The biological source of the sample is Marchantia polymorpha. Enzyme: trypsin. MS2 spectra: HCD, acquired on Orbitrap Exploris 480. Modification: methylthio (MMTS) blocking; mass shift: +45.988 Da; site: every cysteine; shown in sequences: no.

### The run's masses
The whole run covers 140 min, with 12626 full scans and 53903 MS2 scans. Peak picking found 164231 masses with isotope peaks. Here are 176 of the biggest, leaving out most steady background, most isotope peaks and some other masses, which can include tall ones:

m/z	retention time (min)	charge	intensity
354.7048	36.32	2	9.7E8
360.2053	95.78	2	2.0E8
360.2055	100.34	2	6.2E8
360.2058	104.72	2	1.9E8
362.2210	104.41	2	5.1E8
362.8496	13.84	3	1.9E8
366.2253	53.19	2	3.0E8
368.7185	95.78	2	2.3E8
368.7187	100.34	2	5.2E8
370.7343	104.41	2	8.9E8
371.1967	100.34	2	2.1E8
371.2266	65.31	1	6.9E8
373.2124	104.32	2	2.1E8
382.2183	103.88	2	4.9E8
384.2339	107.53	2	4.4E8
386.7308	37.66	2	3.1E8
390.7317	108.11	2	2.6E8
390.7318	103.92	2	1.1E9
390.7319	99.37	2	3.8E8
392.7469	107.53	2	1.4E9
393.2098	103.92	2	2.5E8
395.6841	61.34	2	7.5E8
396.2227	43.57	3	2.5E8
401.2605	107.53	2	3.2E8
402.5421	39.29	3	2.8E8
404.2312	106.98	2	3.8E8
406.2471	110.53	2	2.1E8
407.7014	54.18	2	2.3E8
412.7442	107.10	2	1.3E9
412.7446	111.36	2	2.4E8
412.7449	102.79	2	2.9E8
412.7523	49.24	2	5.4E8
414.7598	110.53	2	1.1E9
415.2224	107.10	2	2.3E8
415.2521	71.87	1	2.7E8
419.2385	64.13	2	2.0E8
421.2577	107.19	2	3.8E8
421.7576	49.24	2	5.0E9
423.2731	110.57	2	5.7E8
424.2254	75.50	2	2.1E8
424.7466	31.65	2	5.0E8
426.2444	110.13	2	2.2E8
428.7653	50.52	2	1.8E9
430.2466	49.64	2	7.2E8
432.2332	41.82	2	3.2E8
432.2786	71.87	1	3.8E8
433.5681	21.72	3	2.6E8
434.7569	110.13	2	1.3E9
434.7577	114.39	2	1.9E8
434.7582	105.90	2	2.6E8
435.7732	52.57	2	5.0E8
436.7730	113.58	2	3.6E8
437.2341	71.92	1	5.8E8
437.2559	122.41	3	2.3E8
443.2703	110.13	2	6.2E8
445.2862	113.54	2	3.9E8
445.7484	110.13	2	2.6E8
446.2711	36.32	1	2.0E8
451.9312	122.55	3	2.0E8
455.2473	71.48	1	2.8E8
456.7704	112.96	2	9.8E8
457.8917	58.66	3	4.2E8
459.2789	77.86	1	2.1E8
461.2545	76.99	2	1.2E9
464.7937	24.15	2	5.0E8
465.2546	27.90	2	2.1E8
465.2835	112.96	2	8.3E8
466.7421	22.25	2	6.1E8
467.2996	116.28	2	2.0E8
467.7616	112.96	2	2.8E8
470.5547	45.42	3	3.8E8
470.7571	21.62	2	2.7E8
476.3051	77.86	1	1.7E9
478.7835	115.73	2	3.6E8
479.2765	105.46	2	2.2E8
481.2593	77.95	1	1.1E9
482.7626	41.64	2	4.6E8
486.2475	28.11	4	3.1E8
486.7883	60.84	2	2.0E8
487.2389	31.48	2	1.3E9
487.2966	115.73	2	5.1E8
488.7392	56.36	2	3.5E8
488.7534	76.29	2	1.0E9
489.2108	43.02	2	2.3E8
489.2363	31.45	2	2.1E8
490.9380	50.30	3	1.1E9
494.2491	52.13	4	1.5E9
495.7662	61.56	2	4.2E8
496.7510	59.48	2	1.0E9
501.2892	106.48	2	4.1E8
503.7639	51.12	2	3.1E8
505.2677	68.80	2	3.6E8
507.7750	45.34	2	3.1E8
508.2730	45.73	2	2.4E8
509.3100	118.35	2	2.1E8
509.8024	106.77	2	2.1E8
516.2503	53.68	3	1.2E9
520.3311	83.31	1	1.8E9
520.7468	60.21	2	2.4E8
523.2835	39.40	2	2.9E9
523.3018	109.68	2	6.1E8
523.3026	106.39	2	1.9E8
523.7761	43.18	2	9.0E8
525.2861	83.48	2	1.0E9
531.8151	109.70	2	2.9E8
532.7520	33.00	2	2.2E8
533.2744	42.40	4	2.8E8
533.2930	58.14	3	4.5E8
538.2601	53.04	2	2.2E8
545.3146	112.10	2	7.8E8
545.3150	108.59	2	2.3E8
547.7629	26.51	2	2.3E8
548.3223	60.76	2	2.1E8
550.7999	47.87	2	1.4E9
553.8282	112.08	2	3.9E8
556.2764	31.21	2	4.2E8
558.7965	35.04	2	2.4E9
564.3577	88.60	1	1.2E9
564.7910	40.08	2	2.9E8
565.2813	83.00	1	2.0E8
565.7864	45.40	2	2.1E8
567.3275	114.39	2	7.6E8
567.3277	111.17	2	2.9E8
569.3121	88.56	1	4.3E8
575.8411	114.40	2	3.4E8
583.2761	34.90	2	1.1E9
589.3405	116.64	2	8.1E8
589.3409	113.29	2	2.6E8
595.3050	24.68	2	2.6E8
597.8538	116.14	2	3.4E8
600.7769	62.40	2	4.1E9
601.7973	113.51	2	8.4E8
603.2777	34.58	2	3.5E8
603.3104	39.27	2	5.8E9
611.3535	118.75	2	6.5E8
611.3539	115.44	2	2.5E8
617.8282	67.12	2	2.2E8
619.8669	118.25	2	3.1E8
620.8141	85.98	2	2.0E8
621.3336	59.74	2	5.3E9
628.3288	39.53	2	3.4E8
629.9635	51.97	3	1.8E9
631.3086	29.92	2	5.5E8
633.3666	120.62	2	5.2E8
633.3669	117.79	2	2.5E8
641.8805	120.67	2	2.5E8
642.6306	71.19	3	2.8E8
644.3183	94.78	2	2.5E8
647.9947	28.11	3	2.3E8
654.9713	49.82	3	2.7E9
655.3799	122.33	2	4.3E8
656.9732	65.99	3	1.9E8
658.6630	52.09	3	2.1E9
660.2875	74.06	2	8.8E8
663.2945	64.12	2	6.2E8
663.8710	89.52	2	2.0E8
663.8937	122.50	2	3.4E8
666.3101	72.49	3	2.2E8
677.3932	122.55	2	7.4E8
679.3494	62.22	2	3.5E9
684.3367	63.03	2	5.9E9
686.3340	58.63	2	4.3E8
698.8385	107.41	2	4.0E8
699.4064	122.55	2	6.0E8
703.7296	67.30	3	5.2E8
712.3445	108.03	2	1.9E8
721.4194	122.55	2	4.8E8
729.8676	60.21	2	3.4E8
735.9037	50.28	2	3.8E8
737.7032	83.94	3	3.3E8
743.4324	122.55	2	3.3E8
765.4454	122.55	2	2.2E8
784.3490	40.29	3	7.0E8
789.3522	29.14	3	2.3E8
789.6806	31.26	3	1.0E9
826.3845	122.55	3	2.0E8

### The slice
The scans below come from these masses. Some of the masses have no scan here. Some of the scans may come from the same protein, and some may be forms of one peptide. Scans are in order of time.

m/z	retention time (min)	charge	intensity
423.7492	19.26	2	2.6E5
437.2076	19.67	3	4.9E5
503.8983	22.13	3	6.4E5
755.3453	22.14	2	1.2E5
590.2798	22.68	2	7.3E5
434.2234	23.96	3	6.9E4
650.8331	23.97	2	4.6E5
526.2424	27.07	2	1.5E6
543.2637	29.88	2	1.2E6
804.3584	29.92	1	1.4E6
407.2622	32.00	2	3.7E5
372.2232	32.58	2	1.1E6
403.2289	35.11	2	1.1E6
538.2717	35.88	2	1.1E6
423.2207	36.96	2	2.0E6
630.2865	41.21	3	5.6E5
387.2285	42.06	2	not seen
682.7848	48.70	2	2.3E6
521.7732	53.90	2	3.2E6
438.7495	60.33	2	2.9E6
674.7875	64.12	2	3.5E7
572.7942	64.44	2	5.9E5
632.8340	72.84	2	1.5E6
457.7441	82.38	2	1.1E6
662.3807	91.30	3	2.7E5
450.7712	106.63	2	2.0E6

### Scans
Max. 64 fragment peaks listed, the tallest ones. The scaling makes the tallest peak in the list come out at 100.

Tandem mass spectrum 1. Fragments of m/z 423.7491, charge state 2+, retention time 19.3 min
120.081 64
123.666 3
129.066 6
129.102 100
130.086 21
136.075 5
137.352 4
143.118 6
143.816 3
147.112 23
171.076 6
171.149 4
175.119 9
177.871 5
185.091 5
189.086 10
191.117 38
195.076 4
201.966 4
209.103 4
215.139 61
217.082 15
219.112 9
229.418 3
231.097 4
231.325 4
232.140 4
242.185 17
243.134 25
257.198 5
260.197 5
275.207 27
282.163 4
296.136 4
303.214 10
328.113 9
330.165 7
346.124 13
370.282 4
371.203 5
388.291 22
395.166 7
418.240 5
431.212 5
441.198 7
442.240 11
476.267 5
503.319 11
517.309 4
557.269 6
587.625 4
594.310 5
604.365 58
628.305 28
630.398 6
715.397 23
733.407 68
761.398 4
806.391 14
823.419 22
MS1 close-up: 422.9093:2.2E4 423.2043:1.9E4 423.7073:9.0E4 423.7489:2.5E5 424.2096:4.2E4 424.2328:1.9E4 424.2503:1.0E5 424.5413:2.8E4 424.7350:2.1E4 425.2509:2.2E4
Peak annotations: {"129.102": "y1-H2O", "733.407": "y6", "215.139": "a2", "604.365": "y5", "275.207": "y2", "243.134": "b2", "715.397": "y6-H2O", "147.112": "y1", "388.291": "y3", "130.086": "y1-NH3", "346.124": "internal-ETD", "503.319": "y4", "328.113": "internal-ETD-H2O", "441.198": "b4-H2O", "330.165": "internal-TDL", "257.198": "y2-H2O", "370.282": "y3-H2O"}
Best match: IETDLKK (prob. 0.99)
Protein: ALA-interacting subunit (Mp_7g13890, A0AAF6BZC4)

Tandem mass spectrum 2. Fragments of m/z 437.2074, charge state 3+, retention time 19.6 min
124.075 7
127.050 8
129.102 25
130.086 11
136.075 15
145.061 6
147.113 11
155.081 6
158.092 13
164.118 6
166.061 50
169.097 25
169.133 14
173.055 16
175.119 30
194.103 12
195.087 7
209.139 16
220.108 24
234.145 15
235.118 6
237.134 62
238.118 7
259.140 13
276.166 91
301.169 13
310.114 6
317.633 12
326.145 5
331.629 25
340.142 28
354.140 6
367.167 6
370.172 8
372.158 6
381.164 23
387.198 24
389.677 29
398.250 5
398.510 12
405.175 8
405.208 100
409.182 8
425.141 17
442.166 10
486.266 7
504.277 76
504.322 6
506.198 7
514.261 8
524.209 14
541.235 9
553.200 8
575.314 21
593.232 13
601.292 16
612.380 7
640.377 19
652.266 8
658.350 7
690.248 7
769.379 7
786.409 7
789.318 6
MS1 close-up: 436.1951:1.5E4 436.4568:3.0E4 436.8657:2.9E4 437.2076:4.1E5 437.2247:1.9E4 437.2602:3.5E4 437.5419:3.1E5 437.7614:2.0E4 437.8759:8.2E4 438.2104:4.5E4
Peak annotations: {"405.208": "y3", "276.166": "y2", "504.277": "y4", "237.134": "b2", "175.119": "y1", "387.198": "y3-H2O", "575.314": "y5", "425.141": "internal-HGDD", "209.139": "a2", "173.055": "internal-GD", "524.209": "b5", "259.140": "y2-NH3", "158.092": "y1-NH3", "317.633": "b6-H2O++", "194.103": "y3-H2O++", "409.182": "b4", "652.266": "b6", "658.350": "y6", "195.087": "internal-HG", "506.198": "b5-H2O", "486.266": "y4-H2O", "769.379": "y7-NH3", "786.409": "y7", "310.114": "internal-HGD", "155.081": "internal-T[Dehydrated]A", "145.061": "internal-GD-CO", "789.318": "b8-NH3"}
Best match: VHGDDQT[Dehydrated]AVETR (prob. 0.90)
Protein: non-specific serine/threonine protein kinase (AXG93_402s1230, A0A176WC02)

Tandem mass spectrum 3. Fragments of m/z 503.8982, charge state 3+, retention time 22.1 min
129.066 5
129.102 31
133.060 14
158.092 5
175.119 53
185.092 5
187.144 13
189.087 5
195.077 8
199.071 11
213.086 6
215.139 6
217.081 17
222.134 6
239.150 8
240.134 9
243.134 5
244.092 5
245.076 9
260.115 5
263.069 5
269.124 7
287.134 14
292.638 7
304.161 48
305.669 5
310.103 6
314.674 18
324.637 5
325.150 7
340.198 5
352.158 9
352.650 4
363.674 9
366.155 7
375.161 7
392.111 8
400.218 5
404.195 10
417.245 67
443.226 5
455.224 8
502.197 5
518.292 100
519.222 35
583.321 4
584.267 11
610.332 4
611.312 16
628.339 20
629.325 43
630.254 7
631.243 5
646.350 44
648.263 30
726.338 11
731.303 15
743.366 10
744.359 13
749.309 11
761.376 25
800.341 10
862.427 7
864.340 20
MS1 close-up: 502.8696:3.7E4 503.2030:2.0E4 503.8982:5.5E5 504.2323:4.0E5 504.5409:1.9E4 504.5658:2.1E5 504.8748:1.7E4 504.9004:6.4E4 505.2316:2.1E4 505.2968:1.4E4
Peak annotations: {"518.292": "y4", "417.245": "y3", "175.119": "y1", "304.161": "y2", "646.350": "y5", "629.325": "y5-NH3", "519.222": "b4", "648.263": "b5", "761.376": "y6", "864.340": "b7", "628.339": "y5-H2O", "314.674": "y5-H2O++", "217.081": "internal-TD", "731.303": "b6-H2O", "287.134": "y2-NH3", "187.144": "internal-TI-CO", "199.071": "internal-TD-H2O", "749.309": "b6", "584.267": "b5-CH4SO", "743.366": "y6-H2O", "404.195": "b3", "800.341": "b7-CH4SO", "245.076": "internal-DE", "240.134": "b2-NH3", "239.150": "b2-H2O", "455.224": "b4-CH4SO", "392.111": "internal-M[Oxidation]DE", "862.427": "y7", "366.155": "b6-H2O++", "375.161": "b6++", "630.254": "b5-H2O", "215.139": "internal-TI", "340.198": "b3-CH4SO", "502.197": "b4-NH3", "244.092": "internal-DQ", "260.115": "b4++", "158.092": "y1-NH3", "263.069": "internal-M[Oxidation]D", "324.637": "b5++", "400.218": "y3-NH3", "189.087": "internal-TD-CO", "243.134": "internal-IE", "631.243": "b5-NH3"}
Best match: KQM[Oxidation]DETDQTIER (prob. 0.99)
Protein: Novel plant SNARE 1 (MpNPSN1, A0A0H5BKL0)

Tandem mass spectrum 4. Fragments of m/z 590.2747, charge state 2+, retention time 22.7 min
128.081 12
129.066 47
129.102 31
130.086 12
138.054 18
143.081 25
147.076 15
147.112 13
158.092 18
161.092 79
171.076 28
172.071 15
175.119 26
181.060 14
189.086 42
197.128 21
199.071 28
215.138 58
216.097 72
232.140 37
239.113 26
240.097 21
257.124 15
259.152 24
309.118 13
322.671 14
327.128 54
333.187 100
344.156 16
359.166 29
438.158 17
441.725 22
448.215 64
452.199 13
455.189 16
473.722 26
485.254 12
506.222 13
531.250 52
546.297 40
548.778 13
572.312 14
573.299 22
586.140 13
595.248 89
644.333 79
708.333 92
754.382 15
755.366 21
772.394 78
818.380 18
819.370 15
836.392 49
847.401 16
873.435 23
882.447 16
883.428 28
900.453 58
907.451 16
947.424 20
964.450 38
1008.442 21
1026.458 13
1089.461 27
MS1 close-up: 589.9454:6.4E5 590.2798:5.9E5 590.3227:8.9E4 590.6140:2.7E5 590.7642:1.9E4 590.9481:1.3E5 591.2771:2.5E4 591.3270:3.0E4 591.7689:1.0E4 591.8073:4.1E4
Peak annotations: {"333.187": "y3", "708.333": "y6", "595.248": "y5", "644.333": "y6-CH4SO", "772.394": "y7-CH4SO", "216.097": "b2", "448.215": "y4", "900.453": "y8-CH4SO", "327.128": "b3-NH3", "531.250": "y5-CH4SO", "836.392": "y7", "964.450": "y8", "232.140": "y2", "199.071": "b2-NH3", "473.722": "y8-H2O++", "175.119": "y1", "947.424": "y8-NH3", "818.380": "y7-H2O", "158.092": "y1-NH3", "344.156": "b3", "455.189": "b4-NH3", "819.370": "y7-NH3"}
Best match: TNQQLM[Oxidation]DTGR (prob. 0.99)
Protein: Novel plant SNARE 1 (MpNPSN1, A0A0H5BKL0)

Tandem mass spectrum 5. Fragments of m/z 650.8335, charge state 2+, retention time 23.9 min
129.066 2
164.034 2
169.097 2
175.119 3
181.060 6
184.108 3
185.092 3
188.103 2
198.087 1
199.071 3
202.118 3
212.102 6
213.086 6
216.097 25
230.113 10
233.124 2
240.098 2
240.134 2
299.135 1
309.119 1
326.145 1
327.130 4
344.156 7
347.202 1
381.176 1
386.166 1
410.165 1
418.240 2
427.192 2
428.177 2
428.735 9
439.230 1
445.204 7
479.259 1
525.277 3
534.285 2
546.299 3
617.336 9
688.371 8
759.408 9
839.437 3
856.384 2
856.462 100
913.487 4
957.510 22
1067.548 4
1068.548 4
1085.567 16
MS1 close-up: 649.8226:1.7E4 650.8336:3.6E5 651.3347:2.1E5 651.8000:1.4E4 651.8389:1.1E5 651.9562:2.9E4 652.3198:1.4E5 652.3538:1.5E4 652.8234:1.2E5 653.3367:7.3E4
Peak annotations: {"856.462": "y9", "216.097": "b2", "957.510": "y10", "1085.567": "y11", "230.113": "internal-QT", "428.735": "y9++", "617.336": "y6", "759.408": "y8", "688.371": "y7", "344.156": "b3", "445.204": "b4", "212.102": "internal-QT-H2O", "1068.548": "y11-NH3", "327.130": "b3-NH3", "1067.548": "y11-H2O", "199.071": "b2-NH3", "546.299": "y5", "202.118": "internal-QT-CO", "839.437": "y9-NH3", "175.119": "y1", "534.285": "y11-H2O++", "240.134": "internal-PAA", "169.097": "internal-PA", "427.192": "b4-H2O", "428.177": "b4-NH3", "418.240": "y4", "188.103": "a2", "479.259": "y10++", "198.087": "b2-H2O", "326.145": "b3-H2O", "347.202": "y3", "439.230": "internal-PAAAQ"}
Best match: SQQTPAAAQATAR (prob. 0.99)
Protein: Hyaluronan/mRNA-binding protein domain-containing protein (Mp_4g04410, A0AAF6B6A8)

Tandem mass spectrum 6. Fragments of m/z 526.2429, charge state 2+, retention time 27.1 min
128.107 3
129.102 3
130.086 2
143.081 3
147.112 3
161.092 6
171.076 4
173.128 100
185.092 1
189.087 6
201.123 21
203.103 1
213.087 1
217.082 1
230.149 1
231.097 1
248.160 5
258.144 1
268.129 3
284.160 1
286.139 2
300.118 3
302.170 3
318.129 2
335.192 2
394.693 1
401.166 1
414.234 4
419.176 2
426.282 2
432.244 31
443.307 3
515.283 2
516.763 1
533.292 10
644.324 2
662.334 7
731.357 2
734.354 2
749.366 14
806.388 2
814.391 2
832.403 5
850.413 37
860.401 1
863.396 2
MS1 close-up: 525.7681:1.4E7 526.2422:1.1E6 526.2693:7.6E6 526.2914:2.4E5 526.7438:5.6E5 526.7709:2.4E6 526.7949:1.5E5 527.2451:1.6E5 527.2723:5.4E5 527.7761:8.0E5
Peak annotations: {"161.092": "a2", "189.087": "b2", "171.076": "b2-H2O", "147.112": "y1", "300.118": "b3-H2O", "129.102": "y1-H2O", "318.129": "b3", "734.354": "y6", "419.176": "b4", "863.396": "y7", "130.086": "y1-NH3", "258.144": "y2-H2O", "401.166": "b4-H2O"}
Best match: STETEDLEK (prob. 0.90)
Protein: Uncharacterized protein (AXG93_1112s1170, A0A176WAF6)

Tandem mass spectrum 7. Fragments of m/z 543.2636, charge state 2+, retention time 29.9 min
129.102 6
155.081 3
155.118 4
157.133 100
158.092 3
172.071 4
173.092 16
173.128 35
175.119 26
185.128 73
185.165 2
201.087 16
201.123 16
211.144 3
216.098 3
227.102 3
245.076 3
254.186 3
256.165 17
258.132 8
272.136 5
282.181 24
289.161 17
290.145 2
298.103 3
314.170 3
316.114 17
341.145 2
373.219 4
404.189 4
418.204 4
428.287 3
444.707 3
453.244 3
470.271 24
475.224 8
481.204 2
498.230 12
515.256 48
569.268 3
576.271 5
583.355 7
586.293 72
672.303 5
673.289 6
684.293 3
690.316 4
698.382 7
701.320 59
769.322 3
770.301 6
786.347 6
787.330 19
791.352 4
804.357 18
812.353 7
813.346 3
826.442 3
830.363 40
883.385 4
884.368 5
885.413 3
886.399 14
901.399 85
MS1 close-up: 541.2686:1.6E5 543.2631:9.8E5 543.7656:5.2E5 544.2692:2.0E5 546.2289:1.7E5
Peak annotations: {"157.133": "a2", "901.399": "y8", "185.128": "b2", "586.293": "y5", "701.320": "y6", "515.256": "y4", "830.363": "y7", "175.119": "y1", "256.165": "b3", "289.161": "y2", "316.114": "internal-AED", "201.087": "internal-AE", "173.092": "internal-AE-CO", "498.230": "y4-NH3", "812.353": "y7-H2O", "272.136": "y2-NH3", "884.368": "y8-NH3", "418.204": "y3", "883.385": "y8-H2O", "158.092": "y1-NH3", "684.293": "y6-NH3", "569.268": "y5-NH3", "227.102": "internal-PE", "245.076": "internal-ED", "314.170": "internal-LAE", "298.103": "internal-AED-H2O", "341.145": "internal-PEN"}
Best match: ALAEDAPENR (prob. 0.99)
Protein: Ureide permease (AXG93_4368s2290, A0A176VY90)

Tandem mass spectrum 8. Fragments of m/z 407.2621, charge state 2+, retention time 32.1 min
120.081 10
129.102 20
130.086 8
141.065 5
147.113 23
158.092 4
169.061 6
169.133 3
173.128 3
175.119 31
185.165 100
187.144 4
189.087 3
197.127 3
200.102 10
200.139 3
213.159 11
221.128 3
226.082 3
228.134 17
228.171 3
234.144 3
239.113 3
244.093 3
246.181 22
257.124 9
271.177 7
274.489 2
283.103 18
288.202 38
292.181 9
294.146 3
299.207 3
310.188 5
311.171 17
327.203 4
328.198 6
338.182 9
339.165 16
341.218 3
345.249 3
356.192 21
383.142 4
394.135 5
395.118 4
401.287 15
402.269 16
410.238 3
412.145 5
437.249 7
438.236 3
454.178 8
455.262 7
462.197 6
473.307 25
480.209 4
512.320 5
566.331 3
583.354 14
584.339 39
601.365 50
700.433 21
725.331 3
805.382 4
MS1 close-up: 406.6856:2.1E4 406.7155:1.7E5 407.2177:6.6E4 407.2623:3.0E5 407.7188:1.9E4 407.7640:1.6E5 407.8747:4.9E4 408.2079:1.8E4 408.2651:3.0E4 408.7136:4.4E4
Peak annotations: {"185.165": "a2", "601.365": "y5", "584.339": "y5-NH3", "288.202": "y2", "175.119": "y1", "700.433": "y6", "401.287": "y3", "583.354": "y5-H2O", "213.159": "b2", "292.181": "y5-H2O++", "271.177": "y2-NH3", "512.320": "y4-H2O", "158.092": "y1-NH3"}
Best match: IVAELLR (prob. 0.45); LVAELIR (prob. 0.45)
Protein: Cytochrome P450 (AXG93_2619s1060, A0A176VKZ9)

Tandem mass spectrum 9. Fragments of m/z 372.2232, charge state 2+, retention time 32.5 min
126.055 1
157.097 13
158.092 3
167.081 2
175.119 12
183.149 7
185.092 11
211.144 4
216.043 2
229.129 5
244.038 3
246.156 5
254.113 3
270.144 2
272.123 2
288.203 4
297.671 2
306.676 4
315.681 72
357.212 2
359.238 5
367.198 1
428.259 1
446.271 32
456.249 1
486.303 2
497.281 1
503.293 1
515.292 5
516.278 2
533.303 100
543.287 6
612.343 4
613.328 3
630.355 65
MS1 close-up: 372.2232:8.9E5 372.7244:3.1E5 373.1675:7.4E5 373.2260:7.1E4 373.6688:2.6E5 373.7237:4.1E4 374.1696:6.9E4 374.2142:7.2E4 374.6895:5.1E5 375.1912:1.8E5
Peak annotations: {"533.303": "y5", "315.681": "y6++", "630.355": "y6", "446.271": "y4", "157.097": "internal-PS-CO", "175.119": "y1", "185.092": "internal-PS", "183.149": "a2", "359.238": "y3", "515.292": "y5-H2O", "246.156": "y2", "229.129": "y2-NH3", "211.144": "b2", "612.343": "y6-H2O", "306.676": "y6-H2O++", "613.328": "y6-NH3", "254.113": "internal-PSS-H2O", "158.092": "y1-NH3", "167.081": "internal-PS-H2O", "272.123": "internal-PSS", "516.278": "y5-NH3", "428.259": "y4-H2O", "367.198": "b4-H2O"}
Best match: IPSSIAR (prob. 0.99)
Protein: Band 7 domain-containing protein (AXG93_1793s1200, A0A176WG14)

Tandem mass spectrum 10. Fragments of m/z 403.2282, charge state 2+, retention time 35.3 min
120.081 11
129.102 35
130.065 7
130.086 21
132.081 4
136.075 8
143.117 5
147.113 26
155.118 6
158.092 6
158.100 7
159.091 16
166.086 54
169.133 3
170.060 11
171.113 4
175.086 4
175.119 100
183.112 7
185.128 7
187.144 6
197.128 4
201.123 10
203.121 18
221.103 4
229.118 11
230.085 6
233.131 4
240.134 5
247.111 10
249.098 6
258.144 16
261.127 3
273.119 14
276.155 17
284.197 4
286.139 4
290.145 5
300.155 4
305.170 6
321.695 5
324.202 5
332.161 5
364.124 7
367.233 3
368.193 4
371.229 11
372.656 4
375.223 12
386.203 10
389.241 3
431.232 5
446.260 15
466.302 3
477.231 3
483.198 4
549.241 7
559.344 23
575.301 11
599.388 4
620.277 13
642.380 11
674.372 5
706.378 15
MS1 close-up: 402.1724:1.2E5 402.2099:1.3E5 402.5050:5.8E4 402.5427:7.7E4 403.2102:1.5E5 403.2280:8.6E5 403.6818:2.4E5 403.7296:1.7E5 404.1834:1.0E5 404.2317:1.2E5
Peak annotations: {"129.102": "y1-H2O", "147.113": "y1", "559.344": "y5", "130.086": "y1-NH3", "276.155": "y2", "258.144": "y2-H2O", "446.260": "y4", "706.378": "y6", "375.223": "y3", "642.380": "y6-CH4SO", "371.229": "parent-CH4SO++", "247.111": "b2", "183.112": "b2-CH4SO", "332.161": "internal-M[Oxidation]IA", "431.232": "b4", "300.155": "internal-AVE", "284.197": "internal-IAV", "367.233": "b4-CH4SO", "466.302": "b5-CH4SO"}
Best match: VM[Oxidation]IAVEK (prob. 0.99)
Protein: Band 7 domain-containing protein (AXG93_1793s1200, A0A176WG14)

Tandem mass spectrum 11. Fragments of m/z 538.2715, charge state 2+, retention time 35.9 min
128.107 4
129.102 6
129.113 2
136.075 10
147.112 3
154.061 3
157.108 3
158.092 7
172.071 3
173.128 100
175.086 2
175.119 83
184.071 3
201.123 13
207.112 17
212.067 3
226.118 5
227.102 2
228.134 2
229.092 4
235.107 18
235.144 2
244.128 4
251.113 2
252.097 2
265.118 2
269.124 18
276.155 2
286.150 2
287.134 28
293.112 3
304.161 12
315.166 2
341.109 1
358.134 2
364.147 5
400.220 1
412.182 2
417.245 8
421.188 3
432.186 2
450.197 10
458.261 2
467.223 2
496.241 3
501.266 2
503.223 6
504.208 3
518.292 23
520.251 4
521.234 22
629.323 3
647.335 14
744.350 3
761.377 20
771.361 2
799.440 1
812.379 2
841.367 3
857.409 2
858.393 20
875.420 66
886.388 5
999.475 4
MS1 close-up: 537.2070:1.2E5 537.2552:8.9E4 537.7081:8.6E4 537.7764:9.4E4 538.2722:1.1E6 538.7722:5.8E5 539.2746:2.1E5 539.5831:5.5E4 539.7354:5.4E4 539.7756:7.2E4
Peak annotations: {"173.128": "a2", "175.119": "y1", "875.420": "y7", "287.134": "y2-NH3", "518.292": "y4", "858.393": "y7-NH3", "761.377": "y6", "647.335": "y5", "201.123": "b2", "304.161": "y2", "417.245": "y3", "158.092": "y1-NH3", "229.092": "internal-NN", "629.323": "y5-H2O", "744.350": "y6-NH3", "157.108": "y1-H2O", "358.134": "internal-NNE", "412.182": "b4-NH3", "315.166": "b3", "228.134": "internal-IN", "501.266": "y4-NH3", "129.113": "imm R", "857.409": "y7-H2O", "286.150": "y2-H2O", "400.220": "y3-NH3"}
Best match: SINNETLER (prob. 0.99)
Protein: 65-kDa microtubule-associated protein 2 (AXG93_1847s1320, A0A176VFN2)

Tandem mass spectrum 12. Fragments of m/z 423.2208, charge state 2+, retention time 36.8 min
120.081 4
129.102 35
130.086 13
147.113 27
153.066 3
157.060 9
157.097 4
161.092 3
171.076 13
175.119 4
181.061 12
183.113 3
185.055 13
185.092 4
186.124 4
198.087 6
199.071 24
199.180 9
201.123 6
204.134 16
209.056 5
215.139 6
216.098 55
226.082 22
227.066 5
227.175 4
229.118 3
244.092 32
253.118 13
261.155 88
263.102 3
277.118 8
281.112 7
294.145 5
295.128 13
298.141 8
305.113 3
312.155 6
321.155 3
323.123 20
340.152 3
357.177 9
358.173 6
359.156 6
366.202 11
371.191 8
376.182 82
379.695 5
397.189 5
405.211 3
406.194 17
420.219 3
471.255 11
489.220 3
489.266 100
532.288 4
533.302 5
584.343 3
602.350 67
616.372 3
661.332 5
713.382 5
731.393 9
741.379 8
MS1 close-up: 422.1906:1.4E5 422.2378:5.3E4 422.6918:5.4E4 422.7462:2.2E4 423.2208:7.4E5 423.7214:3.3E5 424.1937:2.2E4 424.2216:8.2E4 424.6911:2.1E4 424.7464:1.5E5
Peak annotations: {"489.266": "y5", "261.155": "y3", "376.182": "y4", "602.350": "y6", "216.098": "a2", "129.102": "y1-H2O", "244.092": "b2", "147.113": "y1", "226.082": "b2-H2O", "204.134": "y2", "130.086": "y1-NH3", "366.202": "y7++", "471.255": "y5-H2O", "731.393": "y7", "357.177": "b3", "199.180": "internal-LL-CO", "358.173": "y4-H2O", "201.123": "internal-LD-CO", "359.156": "y4-NH3", "713.382": "y7-H2O", "227.066": "b2-NH3", "186.124": "y2-H2O", "227.175": "internal-LL", "229.118": "internal-LD", "584.343": "y6-H2O", "340.152": "b3-NH3"}
Best match: NELLDGGK (prob. 0.99)
Protein: Novel plant SNARE 1 (MpNPSN1, A0A0H5BKL0)

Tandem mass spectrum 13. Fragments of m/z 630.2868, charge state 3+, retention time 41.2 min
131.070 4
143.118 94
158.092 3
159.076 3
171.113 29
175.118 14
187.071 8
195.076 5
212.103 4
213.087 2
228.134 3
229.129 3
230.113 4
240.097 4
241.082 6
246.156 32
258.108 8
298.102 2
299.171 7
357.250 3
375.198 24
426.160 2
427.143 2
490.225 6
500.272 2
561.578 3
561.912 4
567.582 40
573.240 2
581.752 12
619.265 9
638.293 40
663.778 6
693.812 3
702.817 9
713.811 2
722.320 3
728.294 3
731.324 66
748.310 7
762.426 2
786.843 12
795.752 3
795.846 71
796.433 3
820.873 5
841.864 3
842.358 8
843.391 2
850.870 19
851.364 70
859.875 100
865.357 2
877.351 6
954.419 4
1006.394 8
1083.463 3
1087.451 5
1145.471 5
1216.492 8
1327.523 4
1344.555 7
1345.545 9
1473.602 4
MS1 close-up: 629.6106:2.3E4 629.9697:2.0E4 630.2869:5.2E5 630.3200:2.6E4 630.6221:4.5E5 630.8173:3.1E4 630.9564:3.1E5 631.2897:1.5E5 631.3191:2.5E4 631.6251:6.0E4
Peak annotations: {"859.875": "y14++", "143.118": "a2", "795.846": "y13++", "851.364": "y14-NH3++", "731.324": "y12++", "638.293": "y10++", "246.156": "y2", "171.113": "b2", "375.198": "y3", "850.870": "y14-H2O++", "175.118": "y1", "581.752": "y9++", "786.843": "y13-H2O++", "619.265": "y5", "702.817": "y11++", "1006.394": "y8", "258.108": "internal-QE", "187.071": "internal-EG", "748.310": "y6", "299.171": "b3", "877.351": "y7", "490.225": "y4", "1145.471": "y9-NH3", "230.113": "internal-QE-CO", "240.097": "internal-QE-H2O", "158.092": "y1-NH3", "159.076": "internal-EG-CO", "228.134": "internal-VQ", "229.129": "y2-NH3", "693.812": "y11-H2O++", "722.320": "y12-H2O++", "573.240": "y9-NH3++"}
Best match: AVQEGEIREEEEDEAR (prob. 0.99)
Protein: Alpha-1,3-glucosyltransferase (AXG93_1630s1080, A0A176VS03)

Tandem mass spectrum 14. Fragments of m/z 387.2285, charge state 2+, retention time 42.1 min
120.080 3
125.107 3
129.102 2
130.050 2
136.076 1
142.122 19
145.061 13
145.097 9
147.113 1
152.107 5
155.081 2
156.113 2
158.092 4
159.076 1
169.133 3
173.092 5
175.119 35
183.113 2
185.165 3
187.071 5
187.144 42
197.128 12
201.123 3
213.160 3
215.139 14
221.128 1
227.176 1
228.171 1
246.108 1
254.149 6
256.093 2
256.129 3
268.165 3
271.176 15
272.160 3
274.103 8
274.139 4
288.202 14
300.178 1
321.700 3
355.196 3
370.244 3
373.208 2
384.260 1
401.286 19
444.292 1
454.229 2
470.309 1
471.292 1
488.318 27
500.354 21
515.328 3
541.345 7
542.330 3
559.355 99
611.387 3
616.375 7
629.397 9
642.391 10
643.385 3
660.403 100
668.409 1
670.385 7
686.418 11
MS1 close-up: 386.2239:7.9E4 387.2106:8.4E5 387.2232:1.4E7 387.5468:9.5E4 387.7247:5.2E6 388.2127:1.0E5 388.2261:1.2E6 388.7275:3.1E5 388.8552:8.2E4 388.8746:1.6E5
Peak annotations: {"175.119": "y1", "500.354": "y4", "401.286": "y3", "271.176": "y2-NH3", "288.202": "y2", "145.061": "b2", "686.418": "y6", "629.397": "y5", "274.103": "b3", "158.092": "y1-NH3", "611.387": "y5-H2O", "256.093": "b3-H2O", "384.260": "y3-NH3", "668.409": "y6-H2O", "246.108": "a3"}
Best match: SGEVLLR (prob. 0.98)
Protein: Ureide permease (AXG93_4368s2290, A0A176VY90)

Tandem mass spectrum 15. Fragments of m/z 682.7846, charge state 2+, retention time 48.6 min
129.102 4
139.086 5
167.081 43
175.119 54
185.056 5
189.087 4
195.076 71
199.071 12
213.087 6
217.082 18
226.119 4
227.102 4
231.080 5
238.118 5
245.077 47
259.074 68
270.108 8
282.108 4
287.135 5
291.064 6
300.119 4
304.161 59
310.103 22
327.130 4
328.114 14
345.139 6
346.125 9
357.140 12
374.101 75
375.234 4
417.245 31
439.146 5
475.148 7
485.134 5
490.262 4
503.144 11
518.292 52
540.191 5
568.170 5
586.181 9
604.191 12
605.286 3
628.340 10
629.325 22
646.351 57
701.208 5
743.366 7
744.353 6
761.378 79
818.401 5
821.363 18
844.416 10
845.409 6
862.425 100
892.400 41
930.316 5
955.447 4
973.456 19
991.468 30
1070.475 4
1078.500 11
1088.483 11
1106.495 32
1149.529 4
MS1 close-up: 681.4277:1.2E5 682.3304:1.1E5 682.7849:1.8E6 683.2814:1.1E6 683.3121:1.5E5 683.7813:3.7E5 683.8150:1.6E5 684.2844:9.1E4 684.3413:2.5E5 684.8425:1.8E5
Against scan 3, the neutral mass is about 145.12 Da lighter. Shared peaks include scan 3's y1, y2, y3, y4, y5, y6 and y7. Shifted by that mass: scan 3's b3 to 259.074 (b2 here), b4 to 374.101 (b3 here), b5 to 503.144 (b4 here), b6 to 604.191 (b5 here).
Peak annotations: {"862.425": "y7", "761.378": "y6", "374.101": "b3", "195.076": "b2-CH4SO", "259.074": "b2", "304.161": "y2", "646.351": "y5", "175.119": "y1", "518.292": "y4", "245.077": "internal-DE", "1106.495": "y9", "417.245": "y3", "991.468": "y8", "629.325": "y5-NH3", "310.103": "b3-CH4SO", "973.456": "y8-H2O", "217.082": "internal-TD", "328.114": "internal-DET-H2O", "199.071": "internal-TD-H2O", "604.191": "b5", "503.144": "b4", "1088.483": "y9-H2O", "628.340": "y5-H2O", "844.416": "y7-H2O", "346.125": "internal-DET", "586.181": "b5-H2O", "743.366": "y6-H2O", "475.148": "a4", "744.353": "y6-NH3", "345.139": "internal-TDQ", "701.208": "b6-H2O", "439.146": "b4-CH4SO", "930.316": "b8-H2O", "287.135": "y2-NH3", "231.080": "a2", "540.191": "b5-CH4SO", "485.134": "b4-H2O", "327.130": "internal-TDQ-H2O", "189.087": "internal-TD-CO"}
Best match: [Gln->pyro-Glu]-QM[Oxidation]DETDQTIER (prob. 0.99)
Protein: Novel plant SNARE 1 (MpNPSN1, A0A0H5BKL0)

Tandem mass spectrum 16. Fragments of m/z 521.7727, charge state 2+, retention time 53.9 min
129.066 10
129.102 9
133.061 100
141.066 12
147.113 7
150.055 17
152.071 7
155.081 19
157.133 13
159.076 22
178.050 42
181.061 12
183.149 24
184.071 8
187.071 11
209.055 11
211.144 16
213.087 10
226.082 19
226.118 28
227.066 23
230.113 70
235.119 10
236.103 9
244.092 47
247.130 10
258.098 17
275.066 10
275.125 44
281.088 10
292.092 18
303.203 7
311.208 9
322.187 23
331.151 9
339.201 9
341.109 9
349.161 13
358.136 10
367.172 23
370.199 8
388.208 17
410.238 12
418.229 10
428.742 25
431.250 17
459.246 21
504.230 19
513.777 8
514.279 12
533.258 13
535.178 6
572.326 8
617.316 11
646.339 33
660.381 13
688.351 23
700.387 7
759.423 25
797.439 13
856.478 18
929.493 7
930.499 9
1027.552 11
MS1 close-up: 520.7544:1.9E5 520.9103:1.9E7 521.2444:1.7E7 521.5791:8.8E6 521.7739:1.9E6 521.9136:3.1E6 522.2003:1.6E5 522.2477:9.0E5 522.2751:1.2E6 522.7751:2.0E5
Peak annotations: {"646.339": "y6", "428.742": "y8++", "759.423": "y7", "159.076": "a2", "856.478": "y8", "533.258": "y5", "187.071": "b2", "418.229": "y4", "129.102": "y1-H2O", "303.203": "y3", "147.113": "y1"}
Best match: GEPLIDDGVK (prob. 0.98)
Protein: Novel plant SNARE 1 (MpNPSN1, A0A0H5BKL0)

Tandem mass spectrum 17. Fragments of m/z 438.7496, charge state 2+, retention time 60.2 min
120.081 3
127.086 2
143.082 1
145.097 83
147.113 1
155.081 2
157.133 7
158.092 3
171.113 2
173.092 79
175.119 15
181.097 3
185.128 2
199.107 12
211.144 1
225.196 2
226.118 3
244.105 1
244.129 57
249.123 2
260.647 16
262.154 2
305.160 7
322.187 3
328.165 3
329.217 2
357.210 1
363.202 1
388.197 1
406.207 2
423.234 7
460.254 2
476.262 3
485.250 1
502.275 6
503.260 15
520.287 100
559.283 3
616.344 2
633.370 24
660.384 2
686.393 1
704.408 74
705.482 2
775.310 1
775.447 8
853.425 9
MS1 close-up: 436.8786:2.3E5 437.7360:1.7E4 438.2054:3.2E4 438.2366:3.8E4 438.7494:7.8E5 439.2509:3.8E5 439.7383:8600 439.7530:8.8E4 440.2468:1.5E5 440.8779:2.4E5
Peak annotations: {"520.287": "y4", "145.097": "a2", "173.092": "b2", "704.408": "y6", "244.129": "b3", "633.370": "y5", "260.647": "y4++", "503.260": "y4-NH3", "175.119": "y1", "199.107": "internal-PT", "775.447": "y7", "305.160": "y2-NH3", "157.133": "internal-AL-CO", "423.234": "y3", "502.275": "y4-H2O", "120.081": "imm F", "158.092": "y1-NH3", "322.187": "y2", "226.118": "b3-H2O", "181.097": "internal-PT-H2O", "171.113": "internal-PT-CO", "155.081": "b2-H2O", "329.217": "a4", "185.128": "internal-AL", "616.344": "y5-NH3", "249.123": "internal-TF", "406.207": "y3-NH3", "143.082": "internal-AA", "686.393": "y6-H2O", "211.144": "internal-LP", "357.210": "b4"}
Best match: TAALPTFR (prob. 0.99)
Protein: ALA-interacting subunit (Mp_7g13890, A0AAF6BZC4)

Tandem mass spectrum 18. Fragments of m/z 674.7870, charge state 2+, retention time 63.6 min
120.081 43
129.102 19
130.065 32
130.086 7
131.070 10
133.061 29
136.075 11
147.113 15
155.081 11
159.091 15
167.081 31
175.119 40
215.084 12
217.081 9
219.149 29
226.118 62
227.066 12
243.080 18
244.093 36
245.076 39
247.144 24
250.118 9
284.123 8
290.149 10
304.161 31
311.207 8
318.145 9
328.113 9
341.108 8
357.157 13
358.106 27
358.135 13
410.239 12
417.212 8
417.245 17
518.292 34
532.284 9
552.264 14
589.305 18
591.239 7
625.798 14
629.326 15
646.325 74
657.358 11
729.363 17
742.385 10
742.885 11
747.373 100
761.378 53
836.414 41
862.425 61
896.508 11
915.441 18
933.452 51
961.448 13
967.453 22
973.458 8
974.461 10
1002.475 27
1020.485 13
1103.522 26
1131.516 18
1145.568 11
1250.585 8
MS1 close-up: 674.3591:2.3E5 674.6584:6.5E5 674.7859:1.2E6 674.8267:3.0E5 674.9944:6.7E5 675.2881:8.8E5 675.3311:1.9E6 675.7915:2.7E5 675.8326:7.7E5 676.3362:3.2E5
Compared with scan 15, the neutral mass is about 16.00 Da lighter. Recurring here: scan 15's y1, y2, y3, y4, y6 and y7. Shifted by that mass: scan 15's b2 to 243.080, b3 to 358.106.
Peak annotations: {"862.425": "y7", "761.378": "y6", "175.119": "y1", "518.292": "y4", "304.161": "y2", "358.106": "b3", "243.080": "b2", "417.245": "y3", "629.326": "y5-NH3", "215.084": "a2", "973.458": "y8-H2O"}
Best match: [Gln->pyro-Glu]-QMDETDQTIER (prob. 0.99)
Protein: Novel plant SNARE 1 (MpNPSN1, A0A0H5BKL0)

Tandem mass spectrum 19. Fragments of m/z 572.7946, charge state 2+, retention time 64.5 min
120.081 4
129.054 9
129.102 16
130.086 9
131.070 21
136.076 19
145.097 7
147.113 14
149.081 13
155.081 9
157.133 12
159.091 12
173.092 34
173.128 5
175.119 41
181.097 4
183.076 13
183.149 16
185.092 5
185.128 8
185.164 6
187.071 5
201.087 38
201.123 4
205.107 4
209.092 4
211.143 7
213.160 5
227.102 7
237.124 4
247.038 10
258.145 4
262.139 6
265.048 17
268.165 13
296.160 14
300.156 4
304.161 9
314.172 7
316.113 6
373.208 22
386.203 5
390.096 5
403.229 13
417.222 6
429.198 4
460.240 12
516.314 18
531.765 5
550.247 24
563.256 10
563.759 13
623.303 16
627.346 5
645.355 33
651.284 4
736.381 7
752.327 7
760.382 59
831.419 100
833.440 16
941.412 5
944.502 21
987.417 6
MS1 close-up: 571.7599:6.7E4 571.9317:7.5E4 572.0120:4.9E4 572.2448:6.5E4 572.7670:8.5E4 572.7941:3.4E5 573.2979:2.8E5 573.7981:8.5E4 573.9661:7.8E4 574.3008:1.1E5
Peak annotations: {"831.419": "y7", "760.382": "y6", "175.119": "y1", "201.087": "b2", "173.092": "a2", "645.355": "y5", "944.502": "y8", "516.314": "y4", "296.160": "b3-H2O", "403.229": "y3", "183.076": "b2-H2O", "157.133": "internal-AI-CO", "304.161": "y2", "185.128": "internal-AI", "314.172": "b3", "185.164": "internal-IV-CO", "316.113": "internal-ADE", "386.203": "y3-NH3", "627.346": "y5-H2O", "187.071": "internal-AD", "213.160": "internal-IV", "300.156": "internal-IAD", "429.198": "internal-IADE"}
Best match: EAIADEIVER (prob. 0.99)
Protein: prolycopene isomerase (Mp_5g24430, A0AAF6BLT6)

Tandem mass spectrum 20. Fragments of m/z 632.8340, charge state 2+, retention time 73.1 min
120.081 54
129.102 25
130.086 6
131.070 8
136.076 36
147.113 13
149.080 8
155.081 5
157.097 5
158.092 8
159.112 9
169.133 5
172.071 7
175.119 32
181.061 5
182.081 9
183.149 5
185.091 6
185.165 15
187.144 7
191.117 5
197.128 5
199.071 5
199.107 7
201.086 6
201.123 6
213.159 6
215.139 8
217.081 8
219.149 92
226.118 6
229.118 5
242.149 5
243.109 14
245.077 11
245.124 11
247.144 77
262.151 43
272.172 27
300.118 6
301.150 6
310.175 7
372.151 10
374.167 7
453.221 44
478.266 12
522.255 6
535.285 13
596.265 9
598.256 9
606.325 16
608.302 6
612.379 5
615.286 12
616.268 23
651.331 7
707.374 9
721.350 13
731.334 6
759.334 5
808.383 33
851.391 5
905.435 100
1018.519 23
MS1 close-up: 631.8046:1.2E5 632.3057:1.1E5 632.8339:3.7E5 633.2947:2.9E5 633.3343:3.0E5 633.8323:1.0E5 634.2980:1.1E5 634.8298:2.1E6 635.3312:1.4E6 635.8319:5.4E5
Peak annotations: {"905.435": "y9", "219.149": "a2", "247.144": "b2", "120.081": "imm F", "453.221": "y9++", "136.076": "imm Y", "808.383": "y8", "129.102": "y1-H2O", "1018.519": "y10", "606.325": "y6", "185.165": "internal-VL-CO", "721.350": "y7", "147.113": "y1", "535.285": "y5", "478.266": "y4", "310.175": "y2", "300.118": "internal-PSD", "185.091": "internal-PS", "130.086": "y1-NH3", "213.159": "internal-VL", "226.118": "internal-AGP", "157.097": "internal-PS-CO", "155.081": "internal-GP"}
Best match: FVLPSDAGPAYK (prob. 0.99)
Protein: Ureide permease (AXG93_4368s2290, A0A176VY90)

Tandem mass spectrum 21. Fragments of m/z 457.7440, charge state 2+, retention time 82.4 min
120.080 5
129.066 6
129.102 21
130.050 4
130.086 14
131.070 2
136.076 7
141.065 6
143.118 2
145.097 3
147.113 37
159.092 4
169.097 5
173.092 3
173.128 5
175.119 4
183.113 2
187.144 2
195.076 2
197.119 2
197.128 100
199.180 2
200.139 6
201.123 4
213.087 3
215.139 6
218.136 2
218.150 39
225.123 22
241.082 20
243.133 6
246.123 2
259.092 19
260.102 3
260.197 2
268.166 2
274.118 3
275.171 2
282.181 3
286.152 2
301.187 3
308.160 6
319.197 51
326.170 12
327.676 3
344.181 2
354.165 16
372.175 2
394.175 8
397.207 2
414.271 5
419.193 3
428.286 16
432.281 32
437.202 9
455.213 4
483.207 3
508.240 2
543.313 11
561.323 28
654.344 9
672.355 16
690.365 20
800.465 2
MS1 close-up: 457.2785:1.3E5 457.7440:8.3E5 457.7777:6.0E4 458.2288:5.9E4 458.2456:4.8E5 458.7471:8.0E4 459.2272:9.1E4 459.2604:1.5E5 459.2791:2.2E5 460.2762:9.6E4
Peak annotations: {"197.128": "a2", "319.197": "y3", "218.150": "y2", "147.113": "y1", "432.281": "y4", "561.323": "y5", "225.123": "b2", "129.102": "y1-H2O", "241.082": "internal-EE-H2O", "690.365": "y6", "259.092": "internal-EE", "672.355": "y6-H2O", "354.165": "b3", "130.086": "y1-NH3", "326.170": "a3", "543.313": "y5-H2O", "200.139": "y2-H2O", "215.139": "internal-LT", "243.133": "internal-LE", "414.271": "y4-H2O", "455.213": "a4", "201.123": "y2-NH3", "301.187": "y3-H2O", "173.092": "internal-TA", "483.207": "b4", "145.097": "internal-TA-CO", "344.181": "internal-ELT", "187.144": "internal-LT-CO", "372.175": "internal-LEE"}
Best match: [Gln->pyro-Glu]-QLEELTAK (prob. 0.99)
Protein: Novel plant SNARE 1 (MpNPSN1, A0A0H5BKL0)

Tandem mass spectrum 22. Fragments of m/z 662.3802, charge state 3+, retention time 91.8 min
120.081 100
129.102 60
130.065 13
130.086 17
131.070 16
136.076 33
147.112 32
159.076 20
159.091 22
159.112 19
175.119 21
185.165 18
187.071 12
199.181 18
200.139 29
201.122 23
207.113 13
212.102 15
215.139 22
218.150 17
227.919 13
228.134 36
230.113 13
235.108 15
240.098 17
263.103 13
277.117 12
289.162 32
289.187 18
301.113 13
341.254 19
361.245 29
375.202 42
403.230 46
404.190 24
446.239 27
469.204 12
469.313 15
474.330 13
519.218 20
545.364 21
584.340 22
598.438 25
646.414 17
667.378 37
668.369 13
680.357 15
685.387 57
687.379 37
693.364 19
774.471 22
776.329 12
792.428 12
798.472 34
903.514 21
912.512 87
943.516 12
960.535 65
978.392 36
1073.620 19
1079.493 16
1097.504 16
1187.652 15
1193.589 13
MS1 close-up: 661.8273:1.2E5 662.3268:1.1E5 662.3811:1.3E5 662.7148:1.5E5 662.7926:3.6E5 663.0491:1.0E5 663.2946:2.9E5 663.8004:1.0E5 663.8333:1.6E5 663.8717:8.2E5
Peak annotations: {"912.512": "b8", "960.535": "y9", "129.102": "y1-H2O", "685.387": "b6", "667.378": "b6-H2O", "798.472": "b7", "147.112": "y1", "361.245": "y3", "584.340": "b5", "774.471": "y7", "903.514": "y8", "545.364": "y5", "341.254": "b3", "1073.620": "y10", "130.086": "y1-NH3", "646.414": "y6", "469.313": "b4", "1187.652": "y11", "474.330": "y4", "943.516": "y9-NH3"}
Best match: K[Methyl]VVQDTINIGEQTALTLK (prob. 0.60)
Protein: Novel plant SNARE 1 (MpNPSN1, A0A0H5BKL0), if the peptide is right

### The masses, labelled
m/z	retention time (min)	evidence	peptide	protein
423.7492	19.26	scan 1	IETDLKK	ALA-interacting subunit (A0AAF6BZC4)
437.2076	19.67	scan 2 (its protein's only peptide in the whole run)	VHGDDQT[Dehydrated]AVETR	non-specific serine/threonine protein kinase (A0A176WC02) (rests on one peptide)
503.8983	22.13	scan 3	KQM[Oxidation]DETDQTIER	MpNPSN1
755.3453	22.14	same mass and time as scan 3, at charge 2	KQM[Oxidation]DETDQTIER	MpNPSN1
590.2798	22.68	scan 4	TNQQLM[Oxidation]DTGR	MpNPSN1
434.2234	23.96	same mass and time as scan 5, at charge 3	SQQTPAAAQATAR	Hyaluronan/mRNA-binding protein domain-containing protein (A0AAF6B6A8)
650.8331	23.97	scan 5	SQQTPAAAQATAR	Hyaluronan/mRNA-binding protein domain-containing protein (A0AAF6B6A8)
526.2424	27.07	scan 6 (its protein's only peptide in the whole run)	STETEDLEK	Uncharacterized protein (A0A176WAF6) (rests on one peptide)
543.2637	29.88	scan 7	ALAEDAPENR	Ureide permease (A0A176VY90)
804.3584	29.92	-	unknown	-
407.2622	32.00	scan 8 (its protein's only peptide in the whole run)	IVAELLR (I or L uncertain)	Cytochrome P450 (A0A176VKZ9) (rests on one peptide)
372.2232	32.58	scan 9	IPSSIAR	Band 7 domain-containing protein (A0A176WG14)
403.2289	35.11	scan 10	VM[Oxidation]IAVEK	Band 7 domain-containing protein (A0A176WG14)
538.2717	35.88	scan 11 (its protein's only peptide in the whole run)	SINNETLER	65-kDa microtubule-associated protein 2 (A0A176VFN2) (rests on one peptide)
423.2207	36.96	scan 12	NELLDGGK	MpNPSN1
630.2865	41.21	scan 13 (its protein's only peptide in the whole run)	AVQEGEIREEEEDEAR	Alpha-1,3-glucosyltransferase (A0A176VS03) (rests on one peptide)
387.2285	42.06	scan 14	SGEVLLR	Ureide permease (A0A176VY90)
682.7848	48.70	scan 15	[Gln->pyro-Glu]-QM[Oxidation]DETDQTIER	MpNPSN1
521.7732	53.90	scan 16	GEPLIDDGVK	MpNPSN1
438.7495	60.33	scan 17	TAALPTFR	ALA-interacting subunit (A0AAF6BZC4)
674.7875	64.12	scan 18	[Gln->pyro-Glu]-QMDETDQTIER	MpNPSN1
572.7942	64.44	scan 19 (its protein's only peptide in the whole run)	EAIADEIVER	prolycopene isomerase (A0AAF6BLT6) (rests on one peptide)
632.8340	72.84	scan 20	FVLPSDAGPAYK	Ureide permease (A0A176VY90)
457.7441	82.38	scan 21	[Gln->pyro-Glu]-QLEELTAK	MpNPSN1
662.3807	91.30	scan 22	K[Methyl]VVQDTINIGEQTALTLK (uncertain)	MpNPSN1, if the peptide is right
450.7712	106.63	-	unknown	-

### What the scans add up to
- Scans 1 and 17: 2 peptides of ALA-interacting subunit (Mp_7g13890, A0AAF6BZC4). These scans cover residues 255-262 and 268-274 of its 361 residues.
- Scans 3, 4, 12, 15, 16, 18 and 21: 6 peptides of Novel plant SNARE 1 (MpNPSN1, A0A0H5BKL0). These scans cover residues 45-52, 112-129 and 135-156 of its 268 residues. Scan 22 may belong here too.
- Scans 7, 14 and 20: 3 peptides of Ureide permease (AXG93_4368s2290, A0A176VY90). These scans cover residues 172-183, 213-222 and 231-237 of its 482 residues.
- Scans 9 and 10: 2 peptides of Band 7 domain-containing protein (AXG93_1793s1200, A0A176WG14). These scans cover residues 234-240 and 252-258 of its 384 residues.